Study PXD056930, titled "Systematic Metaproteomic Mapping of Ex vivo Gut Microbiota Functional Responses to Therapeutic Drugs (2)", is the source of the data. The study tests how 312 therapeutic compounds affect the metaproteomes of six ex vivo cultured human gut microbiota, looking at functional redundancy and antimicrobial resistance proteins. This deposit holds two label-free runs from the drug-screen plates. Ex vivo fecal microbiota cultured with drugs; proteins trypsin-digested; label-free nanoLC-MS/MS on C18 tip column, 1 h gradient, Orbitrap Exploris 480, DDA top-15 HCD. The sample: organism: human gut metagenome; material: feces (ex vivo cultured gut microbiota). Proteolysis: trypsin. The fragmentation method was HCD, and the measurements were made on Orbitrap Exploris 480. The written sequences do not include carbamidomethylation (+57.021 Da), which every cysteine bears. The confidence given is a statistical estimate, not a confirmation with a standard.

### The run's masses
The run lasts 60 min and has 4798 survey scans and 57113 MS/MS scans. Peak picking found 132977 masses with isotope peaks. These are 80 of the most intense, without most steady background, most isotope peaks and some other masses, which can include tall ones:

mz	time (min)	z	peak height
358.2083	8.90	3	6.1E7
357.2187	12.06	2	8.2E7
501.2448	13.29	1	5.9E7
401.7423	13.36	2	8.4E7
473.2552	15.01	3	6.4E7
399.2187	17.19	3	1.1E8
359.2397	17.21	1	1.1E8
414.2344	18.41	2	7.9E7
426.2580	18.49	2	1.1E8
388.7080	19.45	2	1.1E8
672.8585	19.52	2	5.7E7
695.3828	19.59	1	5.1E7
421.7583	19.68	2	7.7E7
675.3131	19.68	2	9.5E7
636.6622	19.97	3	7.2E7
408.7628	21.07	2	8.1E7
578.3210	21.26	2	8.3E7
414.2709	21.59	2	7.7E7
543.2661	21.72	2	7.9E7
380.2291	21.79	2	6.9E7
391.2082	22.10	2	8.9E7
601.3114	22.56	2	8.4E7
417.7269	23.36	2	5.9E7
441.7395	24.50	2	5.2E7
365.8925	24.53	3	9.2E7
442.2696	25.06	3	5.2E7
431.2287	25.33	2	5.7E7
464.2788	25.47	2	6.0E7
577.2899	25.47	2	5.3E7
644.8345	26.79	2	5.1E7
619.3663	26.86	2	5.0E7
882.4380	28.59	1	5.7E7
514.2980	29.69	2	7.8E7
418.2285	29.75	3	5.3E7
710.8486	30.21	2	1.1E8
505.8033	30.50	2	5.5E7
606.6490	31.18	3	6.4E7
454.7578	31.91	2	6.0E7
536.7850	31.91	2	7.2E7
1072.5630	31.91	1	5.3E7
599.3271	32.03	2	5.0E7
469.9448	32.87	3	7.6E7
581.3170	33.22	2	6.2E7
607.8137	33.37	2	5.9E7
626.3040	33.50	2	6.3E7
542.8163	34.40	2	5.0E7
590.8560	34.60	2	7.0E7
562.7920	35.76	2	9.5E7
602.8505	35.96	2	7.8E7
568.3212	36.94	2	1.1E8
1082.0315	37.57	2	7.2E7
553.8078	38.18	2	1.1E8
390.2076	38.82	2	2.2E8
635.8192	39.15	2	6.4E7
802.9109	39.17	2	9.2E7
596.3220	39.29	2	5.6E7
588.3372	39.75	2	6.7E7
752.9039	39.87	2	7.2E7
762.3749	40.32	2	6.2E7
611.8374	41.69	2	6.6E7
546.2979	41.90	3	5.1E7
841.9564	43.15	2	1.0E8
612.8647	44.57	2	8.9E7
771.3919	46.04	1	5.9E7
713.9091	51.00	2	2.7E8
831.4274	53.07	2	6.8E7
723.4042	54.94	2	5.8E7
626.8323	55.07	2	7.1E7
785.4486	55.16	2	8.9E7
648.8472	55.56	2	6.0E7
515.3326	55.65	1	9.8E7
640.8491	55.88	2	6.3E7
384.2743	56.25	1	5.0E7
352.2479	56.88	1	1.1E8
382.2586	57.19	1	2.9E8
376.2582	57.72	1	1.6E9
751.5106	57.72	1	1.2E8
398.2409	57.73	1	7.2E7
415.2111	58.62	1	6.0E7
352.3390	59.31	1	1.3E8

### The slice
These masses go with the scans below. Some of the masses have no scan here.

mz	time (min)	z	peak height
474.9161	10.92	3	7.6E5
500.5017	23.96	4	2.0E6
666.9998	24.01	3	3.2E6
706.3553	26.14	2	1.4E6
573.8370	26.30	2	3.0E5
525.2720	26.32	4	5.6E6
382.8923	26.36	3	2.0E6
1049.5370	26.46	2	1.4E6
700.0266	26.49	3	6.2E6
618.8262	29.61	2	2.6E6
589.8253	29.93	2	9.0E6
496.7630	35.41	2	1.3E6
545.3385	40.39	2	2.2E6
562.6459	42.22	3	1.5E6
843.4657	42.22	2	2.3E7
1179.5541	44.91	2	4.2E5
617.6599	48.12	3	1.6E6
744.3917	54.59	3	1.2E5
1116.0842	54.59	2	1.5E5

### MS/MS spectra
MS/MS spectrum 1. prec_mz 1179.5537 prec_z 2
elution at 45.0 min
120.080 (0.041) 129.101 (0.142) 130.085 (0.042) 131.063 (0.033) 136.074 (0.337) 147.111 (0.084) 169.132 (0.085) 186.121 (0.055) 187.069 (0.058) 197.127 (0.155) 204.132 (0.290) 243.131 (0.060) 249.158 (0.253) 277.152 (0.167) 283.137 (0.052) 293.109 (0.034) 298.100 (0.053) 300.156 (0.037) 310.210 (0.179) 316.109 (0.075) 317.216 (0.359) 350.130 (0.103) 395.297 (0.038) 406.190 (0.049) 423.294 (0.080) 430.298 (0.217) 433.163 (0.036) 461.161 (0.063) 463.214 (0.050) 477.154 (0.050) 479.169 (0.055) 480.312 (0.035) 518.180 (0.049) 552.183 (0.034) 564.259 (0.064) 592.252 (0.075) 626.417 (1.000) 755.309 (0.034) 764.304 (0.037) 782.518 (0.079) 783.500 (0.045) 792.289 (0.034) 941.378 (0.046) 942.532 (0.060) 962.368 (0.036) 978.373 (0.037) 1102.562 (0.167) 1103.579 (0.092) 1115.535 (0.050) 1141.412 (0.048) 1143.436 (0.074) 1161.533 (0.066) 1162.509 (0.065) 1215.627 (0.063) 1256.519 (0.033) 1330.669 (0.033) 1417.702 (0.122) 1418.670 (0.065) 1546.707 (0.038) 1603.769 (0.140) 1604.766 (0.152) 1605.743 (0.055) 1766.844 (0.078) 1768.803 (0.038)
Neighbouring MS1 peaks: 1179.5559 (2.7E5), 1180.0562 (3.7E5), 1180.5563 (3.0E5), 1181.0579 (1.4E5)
Best hit: YLEGEYGESDICCGVPVILGK (0.99)
Matched peaks:
m/z 129.10: y1-H2O
m/z 130.09: y1-NH3
m/z 136.07: imm Y
m/z 147.11: y1
m/z 169.13: internal VP-CO
m/z 186.12: y2-H2O
m/z 187.07: internal EG
m/z 197.13: internal VP
m/z 204.13: y2
m/z 243.13: internal LE
m/z 249.16: a2
m/z 277.15: b2
m/z 293.11: internal EY
m/z 298.10: internal EGE-H2O
m/z 310.21: internal PVI
m/z 316.11: internal EGE
m/z 317.22: y3
m/z 350.13: internal GEY
m/z 406.19: b3
m/z 423.29: internal PVIL
m/z 430.30: y4
m/z 463.21: b4
m/z 477.15: internal CCGV
m/z 479.17: internal EGEY
m/z 480.31: internal PVILG
m/z 564.26: a5
m/z 592.25: b5
m/z 626.42: y6
m/z 941.38: b8
m/z 942.53: y9
m/z 1102.56: y10
m/z 1143.44: b10
m/z 1256.52: b11
m/z 1330.67: y12
m/z 1417.70: y13
m/z 1603.77: y15
m/z 1604.77: y15 iso1

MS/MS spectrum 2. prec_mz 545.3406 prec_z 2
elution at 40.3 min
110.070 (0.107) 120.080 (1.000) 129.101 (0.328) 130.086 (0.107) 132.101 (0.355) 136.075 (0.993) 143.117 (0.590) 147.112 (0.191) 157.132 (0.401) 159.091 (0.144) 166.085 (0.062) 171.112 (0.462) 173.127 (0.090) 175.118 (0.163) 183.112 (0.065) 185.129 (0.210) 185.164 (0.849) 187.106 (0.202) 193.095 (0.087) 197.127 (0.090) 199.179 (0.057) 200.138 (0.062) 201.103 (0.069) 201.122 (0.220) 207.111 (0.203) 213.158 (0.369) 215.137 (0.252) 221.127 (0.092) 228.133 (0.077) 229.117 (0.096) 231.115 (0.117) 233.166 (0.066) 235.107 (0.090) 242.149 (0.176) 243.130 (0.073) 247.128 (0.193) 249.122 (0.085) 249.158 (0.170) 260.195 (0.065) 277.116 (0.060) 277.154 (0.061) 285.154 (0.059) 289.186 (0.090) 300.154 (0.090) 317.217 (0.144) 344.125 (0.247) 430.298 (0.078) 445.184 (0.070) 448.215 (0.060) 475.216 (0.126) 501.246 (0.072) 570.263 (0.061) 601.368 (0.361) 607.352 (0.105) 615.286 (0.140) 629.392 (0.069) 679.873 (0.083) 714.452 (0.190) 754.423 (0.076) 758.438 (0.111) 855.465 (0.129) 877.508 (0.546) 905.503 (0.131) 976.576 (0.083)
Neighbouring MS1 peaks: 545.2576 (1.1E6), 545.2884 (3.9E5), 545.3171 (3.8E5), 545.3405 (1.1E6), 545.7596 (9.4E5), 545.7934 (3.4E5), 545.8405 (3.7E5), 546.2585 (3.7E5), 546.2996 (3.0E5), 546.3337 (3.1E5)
Best hit: IVYLGNIGLK (0.99)
Matched peaks:
m/z 129.10: y1-H2O
m/z 130.09: y1-NH3
m/z 136.08: imm Y
m/z 147.11: y1
m/z 185.16: a2
m/z 213.16: b2
m/z 260.20: y2
m/z 285.15: internal LGN
m/z 317.22: y3
m/z 430.30: y4
m/z 448.22: internal YLGN
m/z 601.37: y6
m/z 714.45: y7
m/z 877.51: y8
m/z 976.58: y9

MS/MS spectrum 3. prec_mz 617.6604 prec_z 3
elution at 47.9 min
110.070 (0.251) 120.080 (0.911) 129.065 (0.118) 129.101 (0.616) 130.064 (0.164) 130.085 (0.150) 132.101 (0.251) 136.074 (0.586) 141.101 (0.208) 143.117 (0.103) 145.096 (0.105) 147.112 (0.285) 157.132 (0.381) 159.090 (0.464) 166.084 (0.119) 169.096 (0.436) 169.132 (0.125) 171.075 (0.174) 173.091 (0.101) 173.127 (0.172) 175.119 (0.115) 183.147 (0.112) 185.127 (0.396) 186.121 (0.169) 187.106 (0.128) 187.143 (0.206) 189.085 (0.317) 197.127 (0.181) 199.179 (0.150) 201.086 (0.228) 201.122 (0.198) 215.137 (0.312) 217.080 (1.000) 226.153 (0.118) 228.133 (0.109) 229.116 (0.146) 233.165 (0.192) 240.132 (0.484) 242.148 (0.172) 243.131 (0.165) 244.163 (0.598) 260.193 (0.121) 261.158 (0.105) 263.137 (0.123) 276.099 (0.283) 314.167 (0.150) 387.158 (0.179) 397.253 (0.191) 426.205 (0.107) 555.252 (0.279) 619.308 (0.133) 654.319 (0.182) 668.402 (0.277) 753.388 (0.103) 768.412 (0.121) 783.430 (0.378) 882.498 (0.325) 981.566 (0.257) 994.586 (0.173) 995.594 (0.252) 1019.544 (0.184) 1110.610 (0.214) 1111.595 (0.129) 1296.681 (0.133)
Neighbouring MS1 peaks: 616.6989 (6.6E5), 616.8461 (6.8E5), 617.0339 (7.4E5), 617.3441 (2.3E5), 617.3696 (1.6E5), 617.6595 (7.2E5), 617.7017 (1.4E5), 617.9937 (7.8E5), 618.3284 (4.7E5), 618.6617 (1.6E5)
Best hit: TDVPAAWEVVDGTIHIK (0.99)
Matched peaks:
m/z 110.07: imm H
m/z 129.10: y1-H2O
m/z 130.09: y1-NH3
m/z 147.11: y1
m/z 159.09: imm W
m/z 189.09: a2
m/z 217.08: b2
m/z 240.13: internal PAA
m/z 260.19: y2
m/z 314.17: internal VVD
m/z 397.25: y3
m/z 555.25: internal PAAWE
m/z 654.32: internal PAAWEV
m/z 668.40: y6
m/z 768.41: y14++
m/z 783.43: y7
m/z 882.50: y8
m/z 981.57: y9
m/z 1110.61: y10
m/z 1296.68: y11

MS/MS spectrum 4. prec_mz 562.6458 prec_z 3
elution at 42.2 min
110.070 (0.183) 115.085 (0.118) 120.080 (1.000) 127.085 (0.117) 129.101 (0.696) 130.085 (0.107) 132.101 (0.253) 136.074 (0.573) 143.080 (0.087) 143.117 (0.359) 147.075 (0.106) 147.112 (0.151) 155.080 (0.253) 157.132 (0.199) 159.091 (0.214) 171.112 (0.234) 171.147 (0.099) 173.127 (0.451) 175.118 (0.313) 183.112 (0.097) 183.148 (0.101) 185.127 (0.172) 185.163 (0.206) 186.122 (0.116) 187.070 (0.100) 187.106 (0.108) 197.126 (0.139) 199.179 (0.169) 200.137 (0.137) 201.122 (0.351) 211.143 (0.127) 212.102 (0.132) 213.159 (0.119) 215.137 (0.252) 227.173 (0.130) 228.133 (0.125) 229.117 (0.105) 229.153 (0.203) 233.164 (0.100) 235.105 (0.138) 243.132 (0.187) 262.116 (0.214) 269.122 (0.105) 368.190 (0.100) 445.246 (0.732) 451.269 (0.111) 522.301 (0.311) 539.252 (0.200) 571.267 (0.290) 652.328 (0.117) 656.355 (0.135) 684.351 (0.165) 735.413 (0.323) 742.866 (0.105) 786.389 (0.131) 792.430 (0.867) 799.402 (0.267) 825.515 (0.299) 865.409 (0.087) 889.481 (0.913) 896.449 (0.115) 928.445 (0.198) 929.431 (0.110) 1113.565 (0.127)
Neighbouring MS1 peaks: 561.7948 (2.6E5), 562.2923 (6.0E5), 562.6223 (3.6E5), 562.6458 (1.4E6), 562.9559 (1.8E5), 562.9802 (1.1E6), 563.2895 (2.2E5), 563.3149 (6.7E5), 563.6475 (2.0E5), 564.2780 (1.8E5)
Best hit: AAIEEGIIPGGGVAYIR (0.99)
Matched peaks:
m/z 115.09: a2
m/z 136.07: imm Y
m/z 143.08: b2
m/z 175.12: y1
m/z 212.10: internal PGG
m/z 228.13: internal GVA
m/z 269.12: internal PGGG
m/z 368.19: internal PGGGV
m/z 445.25: y9++
m/z 522.30: y4
m/z 571.27: b6
m/z 656.36: a7
m/z 684.35: b7
m/z 735.41: y7
m/z 792.43: y8
m/z 889.48: y9

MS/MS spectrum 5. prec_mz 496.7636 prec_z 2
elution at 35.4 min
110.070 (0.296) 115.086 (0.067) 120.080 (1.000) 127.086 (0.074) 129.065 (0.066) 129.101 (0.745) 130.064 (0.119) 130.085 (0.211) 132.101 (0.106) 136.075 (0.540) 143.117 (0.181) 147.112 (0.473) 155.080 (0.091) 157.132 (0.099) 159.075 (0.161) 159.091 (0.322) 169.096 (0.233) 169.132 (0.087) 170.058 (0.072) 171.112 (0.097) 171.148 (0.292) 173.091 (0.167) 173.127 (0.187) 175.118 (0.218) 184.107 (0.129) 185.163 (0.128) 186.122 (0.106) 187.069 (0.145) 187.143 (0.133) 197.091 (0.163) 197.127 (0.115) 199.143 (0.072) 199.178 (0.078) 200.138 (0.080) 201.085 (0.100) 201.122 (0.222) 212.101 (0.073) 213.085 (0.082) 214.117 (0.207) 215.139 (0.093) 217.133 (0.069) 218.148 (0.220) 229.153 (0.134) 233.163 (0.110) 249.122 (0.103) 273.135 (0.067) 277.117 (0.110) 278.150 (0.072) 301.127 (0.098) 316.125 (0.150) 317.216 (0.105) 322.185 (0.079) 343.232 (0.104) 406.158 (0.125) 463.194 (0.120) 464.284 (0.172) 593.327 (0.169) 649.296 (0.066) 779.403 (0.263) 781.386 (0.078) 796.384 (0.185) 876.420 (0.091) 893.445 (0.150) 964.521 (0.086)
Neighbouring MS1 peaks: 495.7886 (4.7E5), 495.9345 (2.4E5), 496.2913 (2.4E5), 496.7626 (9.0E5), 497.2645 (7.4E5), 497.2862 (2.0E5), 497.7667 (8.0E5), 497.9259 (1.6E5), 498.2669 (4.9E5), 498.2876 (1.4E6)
Best hit: VNWEFVAK (0.99)
Matched peaks:
m/z 120.08: imm F
m/z 129.10: y1-H2O
m/z 130.09: y1-NH3
m/z 147.11: y1
m/z 159.09: imm W
m/z 186.12: a2
m/z 197.09: b2-NH3
m/z 200.14: y2-H2O
m/z 201.12: y2-NH3
m/z 214.12: b2
m/z 218.15: y2
m/z 317.22: y3
m/z 463.19: internal WEF
m/z 464.28: y4
m/z 593.33: y5
m/z 779.40: y6
m/z 876.42: y7-NH3
m/z 893.45: y7

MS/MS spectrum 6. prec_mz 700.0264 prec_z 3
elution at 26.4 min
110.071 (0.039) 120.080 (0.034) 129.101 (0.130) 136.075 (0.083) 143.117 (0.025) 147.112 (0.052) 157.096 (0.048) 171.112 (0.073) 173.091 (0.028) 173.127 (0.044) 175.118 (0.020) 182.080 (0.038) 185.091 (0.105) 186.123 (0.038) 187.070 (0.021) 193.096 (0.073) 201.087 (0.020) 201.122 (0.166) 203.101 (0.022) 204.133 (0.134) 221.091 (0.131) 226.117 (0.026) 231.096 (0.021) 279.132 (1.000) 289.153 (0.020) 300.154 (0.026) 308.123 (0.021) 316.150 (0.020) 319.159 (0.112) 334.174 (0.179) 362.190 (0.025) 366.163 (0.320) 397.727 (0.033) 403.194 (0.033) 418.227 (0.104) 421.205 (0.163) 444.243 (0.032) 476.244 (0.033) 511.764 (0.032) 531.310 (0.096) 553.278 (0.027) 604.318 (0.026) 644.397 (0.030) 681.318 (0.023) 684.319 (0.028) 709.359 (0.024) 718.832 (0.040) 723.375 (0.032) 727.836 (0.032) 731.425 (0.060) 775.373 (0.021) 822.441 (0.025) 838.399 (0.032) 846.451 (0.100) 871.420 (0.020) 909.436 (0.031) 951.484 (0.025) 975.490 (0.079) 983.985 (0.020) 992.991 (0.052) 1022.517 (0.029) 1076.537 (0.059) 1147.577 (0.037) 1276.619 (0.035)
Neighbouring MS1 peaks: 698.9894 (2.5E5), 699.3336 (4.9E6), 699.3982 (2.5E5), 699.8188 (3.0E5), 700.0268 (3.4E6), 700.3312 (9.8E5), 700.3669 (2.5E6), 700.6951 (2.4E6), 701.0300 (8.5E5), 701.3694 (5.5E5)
Best hit: IGEGKHTVEATEDSIIVDGK (0.99)
Matched peaks:
m/z 110.07: imm H
m/z 129.10: y1-H2O
m/z 143.12: a2
m/z 147.11: y1
m/z 171.11: b2
m/z 186.12: y2-H2O
m/z 204.13: y2
m/z 300.15: b3
m/z 316.15: internal DSI
m/z 319.16: y3
m/z 362.19: b7++
m/z 418.23: y4
m/z 476.24: b9++
m/z 511.76: b10++
m/z 531.31: y5
m/z 553.28: b11-H2O++
m/z 604.32: b6-H2O
m/z 644.40: y6
m/z 684.32: b13++
m/z 718.83: b14-H2O++
m/z 723.38: b7
m/z 727.84: b14++
m/z 731.43: y7
m/z 775.37: b15-H2O++
m/z 822.44: b8
m/z 846.45: y8
m/z 951.48: b9
m/z 975.49: y9
m/z 983.99: y19-H2O++
m/z 992.99: y19++
m/z 1022.52: b10
m/z 1076.54: y10
m/z 1147.58: y11
m/z 1276.62: y12

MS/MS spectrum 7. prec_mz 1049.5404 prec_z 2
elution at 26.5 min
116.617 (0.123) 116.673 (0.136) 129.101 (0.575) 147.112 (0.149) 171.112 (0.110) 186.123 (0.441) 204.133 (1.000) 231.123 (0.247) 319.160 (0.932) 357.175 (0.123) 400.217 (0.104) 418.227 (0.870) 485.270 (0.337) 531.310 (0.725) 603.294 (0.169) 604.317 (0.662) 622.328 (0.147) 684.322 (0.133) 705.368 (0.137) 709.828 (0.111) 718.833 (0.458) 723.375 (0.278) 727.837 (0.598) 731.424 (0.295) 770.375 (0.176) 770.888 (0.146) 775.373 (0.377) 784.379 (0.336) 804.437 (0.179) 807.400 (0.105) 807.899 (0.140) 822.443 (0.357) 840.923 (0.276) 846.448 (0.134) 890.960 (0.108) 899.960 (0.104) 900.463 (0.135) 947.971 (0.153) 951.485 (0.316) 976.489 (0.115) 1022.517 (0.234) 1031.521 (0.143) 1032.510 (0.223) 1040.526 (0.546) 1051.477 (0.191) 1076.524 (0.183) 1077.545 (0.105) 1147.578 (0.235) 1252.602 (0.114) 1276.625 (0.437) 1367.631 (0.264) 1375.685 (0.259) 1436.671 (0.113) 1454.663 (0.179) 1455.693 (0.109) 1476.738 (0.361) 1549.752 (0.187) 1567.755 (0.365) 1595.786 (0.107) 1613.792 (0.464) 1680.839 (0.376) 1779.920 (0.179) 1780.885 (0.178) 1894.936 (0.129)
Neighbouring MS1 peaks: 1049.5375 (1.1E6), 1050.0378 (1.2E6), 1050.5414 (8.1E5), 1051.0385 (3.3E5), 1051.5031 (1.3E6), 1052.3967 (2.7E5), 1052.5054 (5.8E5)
The same neutral mass as scan 6, at another charge and at about the same time. Shared peaks include scan 6's y2, y3, y4, y5, y7, y8, y11 and y12.
Best hit: IGEGKHTVEATEDSIIVDGK (0.99)
Matched peaks:
m/z 129.10: y1-H2O
m/z 147.11: y1
m/z 171.11: b2
m/z 186.12: y2-H2O
m/z 204.13: y2
m/z 319.16: y3
m/z 357.18: b4
m/z 400.22: y4-H2O
m/z 418.23: y4
m/z 485.27: b5
m/z 531.31: y5
m/z 604.32: b6-H2O
m/z 622.33: b6
m/z 684.32: b13++
m/z 705.37: b7-H2O
m/z 718.83: b14-H2O++
m/z 723.38: b7
m/z 727.84: b14++
m/z 731.42: y7
m/z 775.37: b15-H2O++
m/z 784.38: b15++
m/z 804.44: b8-H2O
m/z 807.40: y15++
m/z 807.90: y15++ iso1
m/z 822.44: b8
m/z 840.92: b16++
m/z 846.45: y8
m/z 890.96: y17-H2O++
m/z 899.96: y17++
m/z 900.46: y17++ iso1
m/z 947.97: b18++
m/z 951.49: b9
m/z 1022.52: b10
m/z 1040.53: precursor-H2O++
m/z 1147.58: y11
m/z 1252.60: b12
m/z 1276.63: y12
m/z 1367.63: b13
m/z 1375.69: y13
m/z 1436.67: b14-H2O
m/z 1454.66: b14
m/z 1476.74: y14
m/z 1549.75: b15-H2O
m/z 1567.76: b15
m/z 1595.79: y15-H2O
m/z 1613.79: y15
m/z 1680.84: b16
m/z 1780.89: y17-H2O
m/z 1894.94: b18

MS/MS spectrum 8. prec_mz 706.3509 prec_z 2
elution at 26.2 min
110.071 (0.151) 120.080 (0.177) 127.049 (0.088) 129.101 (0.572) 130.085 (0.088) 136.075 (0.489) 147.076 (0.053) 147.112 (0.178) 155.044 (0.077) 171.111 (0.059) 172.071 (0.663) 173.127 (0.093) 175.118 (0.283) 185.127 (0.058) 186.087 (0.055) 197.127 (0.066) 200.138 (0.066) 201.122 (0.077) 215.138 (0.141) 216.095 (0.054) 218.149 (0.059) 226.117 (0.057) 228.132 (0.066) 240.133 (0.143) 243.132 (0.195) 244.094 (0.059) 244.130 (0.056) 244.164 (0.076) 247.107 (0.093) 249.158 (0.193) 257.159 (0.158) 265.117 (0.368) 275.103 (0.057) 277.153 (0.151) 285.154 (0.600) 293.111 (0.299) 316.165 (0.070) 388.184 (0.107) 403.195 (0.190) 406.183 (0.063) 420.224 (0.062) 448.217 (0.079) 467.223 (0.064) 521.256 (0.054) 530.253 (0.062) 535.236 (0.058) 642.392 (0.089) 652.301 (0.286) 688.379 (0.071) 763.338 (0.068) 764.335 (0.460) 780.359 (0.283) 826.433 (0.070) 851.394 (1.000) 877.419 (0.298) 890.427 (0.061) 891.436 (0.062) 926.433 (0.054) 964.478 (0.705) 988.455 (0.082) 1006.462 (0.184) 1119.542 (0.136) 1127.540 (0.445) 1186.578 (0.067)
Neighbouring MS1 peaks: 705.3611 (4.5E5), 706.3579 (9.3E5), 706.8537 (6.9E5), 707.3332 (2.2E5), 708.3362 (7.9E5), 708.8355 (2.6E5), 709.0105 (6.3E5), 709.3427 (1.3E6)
Best hit: GNLYIAQGQYER (0.99)
Matched peaks:
m/z 136.08: imm Y
m/z 155.04: b2-NH3
m/z 172.07: b2
m/z 175.12: y1
m/z 185.13: internal IA
m/z 186.09: internal QG
m/z 200.14: internal NL-CO
m/z 228.13: internal NL
m/z 249.16: internal LY-CO
m/z 257.16: a3
m/z 265.12: internal YE-CO
m/z 275.10: internal YE-H2O
m/z 277.15: internal LY
m/z 285.15: b3
m/z 293.11: internal YE
m/z 420.22: a4
m/z 448.22: b4
m/z 467.22: y3
m/z 652.30: y5
m/z 763.34: y6-NH3
m/z 780.36: y6
m/z 851.39: y7
m/z 964.48: y8
m/z 1127.54: y9

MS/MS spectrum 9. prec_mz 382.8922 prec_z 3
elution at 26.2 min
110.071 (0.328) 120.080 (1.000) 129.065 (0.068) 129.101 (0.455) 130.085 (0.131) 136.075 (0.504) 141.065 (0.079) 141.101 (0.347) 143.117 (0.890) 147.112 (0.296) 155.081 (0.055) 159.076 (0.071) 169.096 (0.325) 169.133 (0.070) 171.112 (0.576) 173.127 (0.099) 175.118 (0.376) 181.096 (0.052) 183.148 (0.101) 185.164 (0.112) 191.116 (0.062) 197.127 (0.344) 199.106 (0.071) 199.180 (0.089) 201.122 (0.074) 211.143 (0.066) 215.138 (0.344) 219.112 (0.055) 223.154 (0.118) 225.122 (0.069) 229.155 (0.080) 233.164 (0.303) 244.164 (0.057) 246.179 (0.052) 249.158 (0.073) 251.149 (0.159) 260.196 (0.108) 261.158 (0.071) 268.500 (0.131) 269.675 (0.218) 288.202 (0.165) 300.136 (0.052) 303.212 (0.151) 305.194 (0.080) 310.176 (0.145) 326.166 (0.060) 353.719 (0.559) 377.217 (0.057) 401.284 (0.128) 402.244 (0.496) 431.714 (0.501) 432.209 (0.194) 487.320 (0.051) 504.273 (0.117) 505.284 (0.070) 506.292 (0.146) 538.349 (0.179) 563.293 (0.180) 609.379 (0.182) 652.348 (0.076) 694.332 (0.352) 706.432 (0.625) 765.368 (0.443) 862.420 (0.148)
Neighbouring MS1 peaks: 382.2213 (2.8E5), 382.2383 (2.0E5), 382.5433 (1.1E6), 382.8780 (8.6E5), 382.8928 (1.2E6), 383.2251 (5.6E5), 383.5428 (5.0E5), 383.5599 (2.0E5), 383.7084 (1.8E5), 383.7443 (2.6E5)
Best hit: ELTPPAHLIR (0.99)
Matched peaks:
m/z 110.07: imm H
m/z 175.12: y1
m/z 215.14: a2
m/z 225.12: b2-H2O
m/z 268.50: y7+++
m/z 269.68: y4++
m/z 288.20: y2
m/z 305.19: y5++
m/z 326.17: b3-H2O
m/z 353.72: y6++
m/z 377.22: precursor-NH3+++
m/z 401.28: y3
m/z 402.24: y7++
m/z 609.38: y5
m/z 706.43: y6

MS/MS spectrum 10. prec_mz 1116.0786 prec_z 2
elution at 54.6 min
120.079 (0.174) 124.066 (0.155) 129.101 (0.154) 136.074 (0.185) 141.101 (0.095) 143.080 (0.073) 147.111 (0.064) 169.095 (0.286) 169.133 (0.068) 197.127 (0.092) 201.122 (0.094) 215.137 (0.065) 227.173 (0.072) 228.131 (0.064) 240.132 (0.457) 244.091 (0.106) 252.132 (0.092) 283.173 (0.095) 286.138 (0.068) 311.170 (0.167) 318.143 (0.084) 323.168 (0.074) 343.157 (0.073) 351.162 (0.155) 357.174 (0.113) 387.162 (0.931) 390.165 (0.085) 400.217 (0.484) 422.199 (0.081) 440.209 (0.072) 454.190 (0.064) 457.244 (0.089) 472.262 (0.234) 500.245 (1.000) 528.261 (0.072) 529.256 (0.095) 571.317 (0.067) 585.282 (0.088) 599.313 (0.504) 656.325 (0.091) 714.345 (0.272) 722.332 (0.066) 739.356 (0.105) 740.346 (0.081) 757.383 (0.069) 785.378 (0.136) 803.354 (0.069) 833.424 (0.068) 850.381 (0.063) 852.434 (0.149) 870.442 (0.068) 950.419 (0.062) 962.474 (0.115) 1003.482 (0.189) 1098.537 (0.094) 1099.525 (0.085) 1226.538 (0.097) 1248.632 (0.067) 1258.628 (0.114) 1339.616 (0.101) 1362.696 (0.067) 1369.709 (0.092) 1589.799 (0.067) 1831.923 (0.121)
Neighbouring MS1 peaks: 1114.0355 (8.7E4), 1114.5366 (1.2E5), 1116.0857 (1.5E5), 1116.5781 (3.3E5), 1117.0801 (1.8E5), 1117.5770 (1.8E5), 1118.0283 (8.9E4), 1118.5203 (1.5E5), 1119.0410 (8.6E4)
Best hit: EVNELATILKEEYGIEPAAAA (0.99)
Matched peaks:
m/z 136.07: imm Y
m/z 143.08: y2-H2O
m/z 201.12: a2
m/z 240.13: internal PAA
m/z 311.17: internal PAAA
m/z 343.16: b3
m/z 357.17: internal NEL
m/z 400.22: y5
m/z 454.19: b4-H2O
m/z 529.26: y6
m/z 585.28: b5
m/z 656.33: b6
m/z 739.36: b7-H2O
m/z 740.35: b7-NH3
m/z 757.38: b7
m/z 852.43: b8-H2O
m/z 870.44: b8
m/z 1248.63: y12
m/z 1369.71: b12
m/z 1589.80: b14
m/z 1831.92: b16

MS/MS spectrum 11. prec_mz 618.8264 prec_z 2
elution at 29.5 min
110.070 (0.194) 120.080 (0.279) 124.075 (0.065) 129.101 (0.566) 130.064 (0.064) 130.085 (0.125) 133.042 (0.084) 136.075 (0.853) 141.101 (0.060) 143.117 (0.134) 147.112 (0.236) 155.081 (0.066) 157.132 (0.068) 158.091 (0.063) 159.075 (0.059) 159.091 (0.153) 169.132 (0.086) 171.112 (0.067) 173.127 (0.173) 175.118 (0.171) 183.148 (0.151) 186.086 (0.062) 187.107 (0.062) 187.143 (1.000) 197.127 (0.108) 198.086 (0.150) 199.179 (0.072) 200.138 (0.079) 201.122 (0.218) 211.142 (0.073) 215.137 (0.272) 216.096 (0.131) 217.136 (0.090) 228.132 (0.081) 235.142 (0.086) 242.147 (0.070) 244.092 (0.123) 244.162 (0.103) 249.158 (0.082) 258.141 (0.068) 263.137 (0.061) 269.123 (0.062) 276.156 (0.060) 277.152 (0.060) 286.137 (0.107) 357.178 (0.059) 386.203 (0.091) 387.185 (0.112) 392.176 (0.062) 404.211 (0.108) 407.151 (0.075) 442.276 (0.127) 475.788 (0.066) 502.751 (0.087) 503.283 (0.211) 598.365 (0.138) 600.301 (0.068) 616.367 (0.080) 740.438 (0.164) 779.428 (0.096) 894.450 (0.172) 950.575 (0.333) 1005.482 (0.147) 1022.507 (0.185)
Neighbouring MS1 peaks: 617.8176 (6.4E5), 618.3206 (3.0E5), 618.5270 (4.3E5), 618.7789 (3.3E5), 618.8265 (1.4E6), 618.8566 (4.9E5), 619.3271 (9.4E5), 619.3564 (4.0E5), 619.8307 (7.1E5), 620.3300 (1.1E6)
Best hit: TLQDYIVQEK (0.99)
Matched peaks:
m/z 129.10: y1-H2O
m/z 130.09: y1-NH3
m/z 136.08: imm Y
m/z 147.11: y1
m/z 187.14: a2
m/z 197.13: b2-H2O
m/z 200.14: internal VQ-CO
m/z 215.14: b2
m/z 216.10: internal QD-CO
m/z 228.13: internal VQ
m/z 242.15: internal LQ
m/z 244.09: internal QD
m/z 249.16: internal YI-CO
m/z 258.14: y2-H2O
m/z 276.16: y2
m/z 277.15: internal YI
m/z 386.20: y3-H2O
m/z 387.19: y3-NH3
m/z 392.18: internal DYI
m/z 404.21: y3
m/z 407.15: internal QDY
m/z 502.75: y8-H2O++
m/z 503.28: y4
m/z 616.37: y5
m/z 779.43: y6
m/z 894.45: y7
m/z 1005.48: y8-NH3
m/z 1022.51: y8

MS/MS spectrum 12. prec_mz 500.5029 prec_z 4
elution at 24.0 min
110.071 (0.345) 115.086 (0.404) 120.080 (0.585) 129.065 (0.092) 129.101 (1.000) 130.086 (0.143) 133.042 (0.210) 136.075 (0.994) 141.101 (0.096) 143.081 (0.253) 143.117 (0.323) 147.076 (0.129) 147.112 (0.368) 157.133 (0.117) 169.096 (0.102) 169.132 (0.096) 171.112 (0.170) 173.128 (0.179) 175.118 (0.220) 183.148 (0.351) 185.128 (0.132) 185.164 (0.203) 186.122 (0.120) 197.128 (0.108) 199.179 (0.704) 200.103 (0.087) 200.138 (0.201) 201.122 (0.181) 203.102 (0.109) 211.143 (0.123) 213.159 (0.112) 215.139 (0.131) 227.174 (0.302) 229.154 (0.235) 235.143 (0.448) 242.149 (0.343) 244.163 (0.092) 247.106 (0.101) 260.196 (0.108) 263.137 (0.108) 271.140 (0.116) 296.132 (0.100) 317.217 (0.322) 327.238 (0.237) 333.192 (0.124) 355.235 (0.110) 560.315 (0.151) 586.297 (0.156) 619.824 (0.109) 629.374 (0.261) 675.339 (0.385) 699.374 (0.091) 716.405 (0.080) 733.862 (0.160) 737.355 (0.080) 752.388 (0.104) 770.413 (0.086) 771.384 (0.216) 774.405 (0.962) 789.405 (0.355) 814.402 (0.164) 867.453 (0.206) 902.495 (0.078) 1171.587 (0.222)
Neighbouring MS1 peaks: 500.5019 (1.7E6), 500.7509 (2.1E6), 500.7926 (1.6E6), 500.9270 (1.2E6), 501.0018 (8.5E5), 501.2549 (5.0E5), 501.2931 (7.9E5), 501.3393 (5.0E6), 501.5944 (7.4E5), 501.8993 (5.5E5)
Best hit: AAQYVASHPGEVCPAKWK (0.90)
Matched peaks:
m/z 110.07: imm H
m/z 115.09: a2
m/z 129.10: y1-H2O
m/z 130.09: y1-NH3
m/z 133.04: imm C(cam)
m/z 136.08: imm Y
m/z 143.08: b2
m/z 147.11: y1
m/z 271.14: b3
m/z 296.13: internal ASH
m/z 333.19: y2
m/z 586.30: y10++
m/z 629.37: y5
m/z 733.86: y13++
m/z 789.41: y6
m/z 1171.59: y10

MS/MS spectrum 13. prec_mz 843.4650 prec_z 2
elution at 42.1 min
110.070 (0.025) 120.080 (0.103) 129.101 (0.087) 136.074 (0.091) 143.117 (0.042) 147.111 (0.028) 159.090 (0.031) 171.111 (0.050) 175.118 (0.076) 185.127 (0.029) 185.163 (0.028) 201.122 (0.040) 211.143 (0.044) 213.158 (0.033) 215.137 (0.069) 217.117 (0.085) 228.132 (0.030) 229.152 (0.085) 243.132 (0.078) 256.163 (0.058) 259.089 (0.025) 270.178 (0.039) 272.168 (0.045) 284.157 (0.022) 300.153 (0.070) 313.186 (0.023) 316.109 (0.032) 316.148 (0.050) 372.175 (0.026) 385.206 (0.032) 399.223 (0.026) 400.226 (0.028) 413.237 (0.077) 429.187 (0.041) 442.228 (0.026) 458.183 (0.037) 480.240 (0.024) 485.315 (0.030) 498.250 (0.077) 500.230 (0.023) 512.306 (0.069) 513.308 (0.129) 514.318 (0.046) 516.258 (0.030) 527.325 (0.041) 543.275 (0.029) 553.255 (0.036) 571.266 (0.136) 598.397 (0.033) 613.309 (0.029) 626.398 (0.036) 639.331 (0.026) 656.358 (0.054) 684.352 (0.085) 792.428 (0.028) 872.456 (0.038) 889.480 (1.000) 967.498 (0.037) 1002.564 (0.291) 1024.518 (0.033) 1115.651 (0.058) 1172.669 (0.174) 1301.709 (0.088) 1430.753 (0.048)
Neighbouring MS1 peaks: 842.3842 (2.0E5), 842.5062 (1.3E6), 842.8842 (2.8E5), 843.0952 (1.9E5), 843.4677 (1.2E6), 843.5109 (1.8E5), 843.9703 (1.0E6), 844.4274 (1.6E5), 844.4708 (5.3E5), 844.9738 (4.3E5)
Same neutral mass as scan 4, at another charge and at about the same time. The peaks in common include scan 4's b6, b7, y1, y8 and y9.
Best hit: AAIEEGIIPGGGVAYIR (0.99)
Matched peaks:
m/z 136.07: imm Y
m/z 143.12: internal GI-CO
m/z 171.11: internal GI
m/z 175.12: y1
m/z 185.13: internal AI
m/z 211.14: internal IP
m/z 215.14: internal IE-CO
m/z 228.13: internal GVA
m/z 243.13: internal IE
m/z 256.16: b3
m/z 259.09: internal EE
m/z 300.15: internal EGI
m/z 316.11: internal EEG
m/z 372.18: internal IEE
m/z 385.21: b4
m/z 413.24: internal EGII
m/z 543.28: a6
m/z 553.26: b6-H2O
m/z 571.27: b6
m/z 656.36: a7
m/z 684.35: b7
m/z 792.43: y8
m/z 872.46: y9-NH3
m/z 889.48: y9
m/z 1002.56: y10
m/z 1115.65: y11
m/z 1172.67: y12
m/z 1301.71: y13
m/z 1430.75: y14

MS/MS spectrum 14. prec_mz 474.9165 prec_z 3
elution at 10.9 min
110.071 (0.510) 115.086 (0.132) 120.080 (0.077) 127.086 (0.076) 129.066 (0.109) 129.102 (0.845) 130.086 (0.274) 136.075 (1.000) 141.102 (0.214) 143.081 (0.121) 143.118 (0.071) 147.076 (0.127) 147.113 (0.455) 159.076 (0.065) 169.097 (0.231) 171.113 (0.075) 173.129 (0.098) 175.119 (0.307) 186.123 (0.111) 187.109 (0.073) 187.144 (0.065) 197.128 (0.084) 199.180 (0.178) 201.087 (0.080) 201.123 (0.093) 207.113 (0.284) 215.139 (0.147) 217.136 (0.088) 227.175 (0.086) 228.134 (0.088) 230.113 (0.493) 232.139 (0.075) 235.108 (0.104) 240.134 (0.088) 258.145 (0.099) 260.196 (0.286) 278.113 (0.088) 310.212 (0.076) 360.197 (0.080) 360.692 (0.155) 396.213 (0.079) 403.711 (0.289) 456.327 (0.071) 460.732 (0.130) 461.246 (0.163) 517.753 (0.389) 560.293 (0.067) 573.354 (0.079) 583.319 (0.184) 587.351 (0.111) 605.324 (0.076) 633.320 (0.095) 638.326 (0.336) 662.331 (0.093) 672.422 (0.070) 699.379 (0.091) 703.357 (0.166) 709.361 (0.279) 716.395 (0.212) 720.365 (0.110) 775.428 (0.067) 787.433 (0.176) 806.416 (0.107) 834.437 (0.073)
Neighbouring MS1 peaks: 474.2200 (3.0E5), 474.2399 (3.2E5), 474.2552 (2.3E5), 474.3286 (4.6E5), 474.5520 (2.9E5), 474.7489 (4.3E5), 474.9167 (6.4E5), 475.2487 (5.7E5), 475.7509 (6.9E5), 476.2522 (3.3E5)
Best hit: RVPTEHAENIEK (0.99)
Matched peaks:
m/z 110.07: imm H
m/z 120.08: b2-NH3++
m/z 129.10: y1-H2O
m/z 130.09: y1-NH3
m/z 147.11: y1
m/z 258.15: y2-H2O
m/z 360.69: b6++
m/z 396.21: b7++
m/z 460.73: b8++
m/z 517.75: b9++
m/z 583.32: b5
m/z 703.36: y6

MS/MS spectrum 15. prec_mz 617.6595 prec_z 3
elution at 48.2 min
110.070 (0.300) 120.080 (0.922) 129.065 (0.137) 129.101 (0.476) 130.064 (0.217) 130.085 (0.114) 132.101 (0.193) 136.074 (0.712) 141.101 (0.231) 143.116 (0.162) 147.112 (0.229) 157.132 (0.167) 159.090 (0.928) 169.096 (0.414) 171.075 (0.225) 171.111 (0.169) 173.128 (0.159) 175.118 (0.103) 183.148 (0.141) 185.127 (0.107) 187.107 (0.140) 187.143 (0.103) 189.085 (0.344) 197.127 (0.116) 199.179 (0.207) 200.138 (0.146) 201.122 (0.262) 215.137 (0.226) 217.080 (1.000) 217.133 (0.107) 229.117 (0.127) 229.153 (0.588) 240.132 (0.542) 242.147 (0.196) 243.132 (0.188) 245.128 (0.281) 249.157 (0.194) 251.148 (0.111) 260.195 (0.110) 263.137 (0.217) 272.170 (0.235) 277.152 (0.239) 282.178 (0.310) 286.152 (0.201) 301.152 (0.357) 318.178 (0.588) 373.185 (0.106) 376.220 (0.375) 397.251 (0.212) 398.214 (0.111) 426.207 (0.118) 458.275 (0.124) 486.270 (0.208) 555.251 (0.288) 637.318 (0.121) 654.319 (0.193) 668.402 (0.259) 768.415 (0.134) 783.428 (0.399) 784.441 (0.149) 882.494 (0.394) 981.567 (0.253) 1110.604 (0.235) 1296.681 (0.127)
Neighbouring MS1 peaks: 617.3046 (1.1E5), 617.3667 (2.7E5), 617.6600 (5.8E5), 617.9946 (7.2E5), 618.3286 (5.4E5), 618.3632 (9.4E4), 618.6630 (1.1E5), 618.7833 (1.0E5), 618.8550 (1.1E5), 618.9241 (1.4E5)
Same precursor as scan 3 and at about the same time. Shared peaks include scan 3's y3, y6, y7, y8, y9, y10, y11 and y14++.
Best hit: TDVPAAWEVVDGTIHIK (0.99)
Matched peaks:
m/z 110.07: imm H
m/z 129.10: y1-H2O
m/z 130.09: y1-NH3
m/z 147.11: y1
m/z 159.09: imm W
m/z 189.09: a2
m/z 217.08: b2
m/z 240.13: internal PAA
m/z 260.20: y2
m/z 397.25: y3
m/z 426.21: internal PAAW
m/z 555.25: internal PAAWE
m/z 654.32: internal PAAWEV
m/z 668.40: y6
m/z 768.42: y14++
m/z 783.43: y7
m/z 882.49: y8
m/z 981.57: y9
m/z 1110.60: y10
m/z 1296.68: y11

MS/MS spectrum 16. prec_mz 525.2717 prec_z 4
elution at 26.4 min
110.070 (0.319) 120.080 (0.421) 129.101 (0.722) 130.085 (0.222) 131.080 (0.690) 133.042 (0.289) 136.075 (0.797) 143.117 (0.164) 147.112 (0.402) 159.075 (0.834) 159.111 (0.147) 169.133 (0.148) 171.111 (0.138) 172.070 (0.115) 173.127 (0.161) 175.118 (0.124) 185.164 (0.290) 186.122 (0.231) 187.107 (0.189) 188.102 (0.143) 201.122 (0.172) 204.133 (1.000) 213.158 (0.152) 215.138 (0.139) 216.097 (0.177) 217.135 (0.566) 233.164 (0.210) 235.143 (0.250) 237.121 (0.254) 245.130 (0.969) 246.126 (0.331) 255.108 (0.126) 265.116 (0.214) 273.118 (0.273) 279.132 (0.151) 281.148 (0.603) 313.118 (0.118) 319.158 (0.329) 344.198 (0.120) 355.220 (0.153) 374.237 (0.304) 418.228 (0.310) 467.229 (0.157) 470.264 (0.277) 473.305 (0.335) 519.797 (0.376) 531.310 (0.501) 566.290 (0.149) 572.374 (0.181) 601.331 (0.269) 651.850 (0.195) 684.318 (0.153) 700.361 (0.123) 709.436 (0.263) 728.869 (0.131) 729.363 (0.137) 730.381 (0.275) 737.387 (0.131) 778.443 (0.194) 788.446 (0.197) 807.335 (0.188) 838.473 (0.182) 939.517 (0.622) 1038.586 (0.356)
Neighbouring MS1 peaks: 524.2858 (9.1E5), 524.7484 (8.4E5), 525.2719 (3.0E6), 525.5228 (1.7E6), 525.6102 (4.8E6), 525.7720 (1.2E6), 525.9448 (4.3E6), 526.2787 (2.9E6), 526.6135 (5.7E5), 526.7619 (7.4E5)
Same neutral mass as scan 6, at another charge and at about the same time. The peaks in common include that scan's b2, b13++, y1, y2, y3, y4 and y5.
Best hit: IGEGKHTVEATEDSIIVDGK (0.90)
Matched peaks:
m/z 110.07: imm H
m/z 129.10: y1-H2O
m/z 130.09: y1-NH3
m/z 143.12: a2
m/z 147.11: y1
m/z 171.11: b2
m/z 186.12: y2-H2O
m/z 187.11: y2-NH3
m/z 204.13: y2
m/z 319.16: y3
m/z 418.23: y4
m/z 531.31: y5
m/z 684.32: b13++
Likely co-fragmented peptide: TGNTYVTEHVVGIGK/3 at m/z 525.61, with b2 159.08, b3 273.12, y4 374.24, y5 473.31, y6 572.37, y8 838.47, y9 939.52, y10 1038.59

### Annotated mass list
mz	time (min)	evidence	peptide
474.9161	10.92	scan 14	RVPTEHAENIEK
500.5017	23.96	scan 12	AAQYVASHPGEVCPAKWK
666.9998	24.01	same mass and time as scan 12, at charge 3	AAQYVASHPGEVCPAKWK
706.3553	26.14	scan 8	GNLYIAQGQYER
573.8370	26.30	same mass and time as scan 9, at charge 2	ELTPPAHLIR
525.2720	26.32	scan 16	IGEGKHTVEATEDSIIVDGK
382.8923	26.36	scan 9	ELTPPAHLIR
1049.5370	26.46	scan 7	IGEGKHTVEATEDSIIVDGK
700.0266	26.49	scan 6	IGEGKHTVEATEDSIIVDGK
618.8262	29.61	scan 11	TLQDYIVQEK
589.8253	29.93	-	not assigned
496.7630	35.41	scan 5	VNWEFVAK
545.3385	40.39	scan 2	IVYLGNIGLK
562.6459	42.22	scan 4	AAIEEGIIPGGGVAYIR
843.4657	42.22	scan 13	AAIEEGIIPGGGVAYIR
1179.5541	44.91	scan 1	YLEGEYGESDICCGVPVILGK
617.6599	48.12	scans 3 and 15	TDVPAAWEVVDGTIHIK
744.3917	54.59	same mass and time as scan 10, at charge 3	EVNELATILKEEYGIEPAAAA
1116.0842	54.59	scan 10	EVNELATILKEEYGIEPAAAA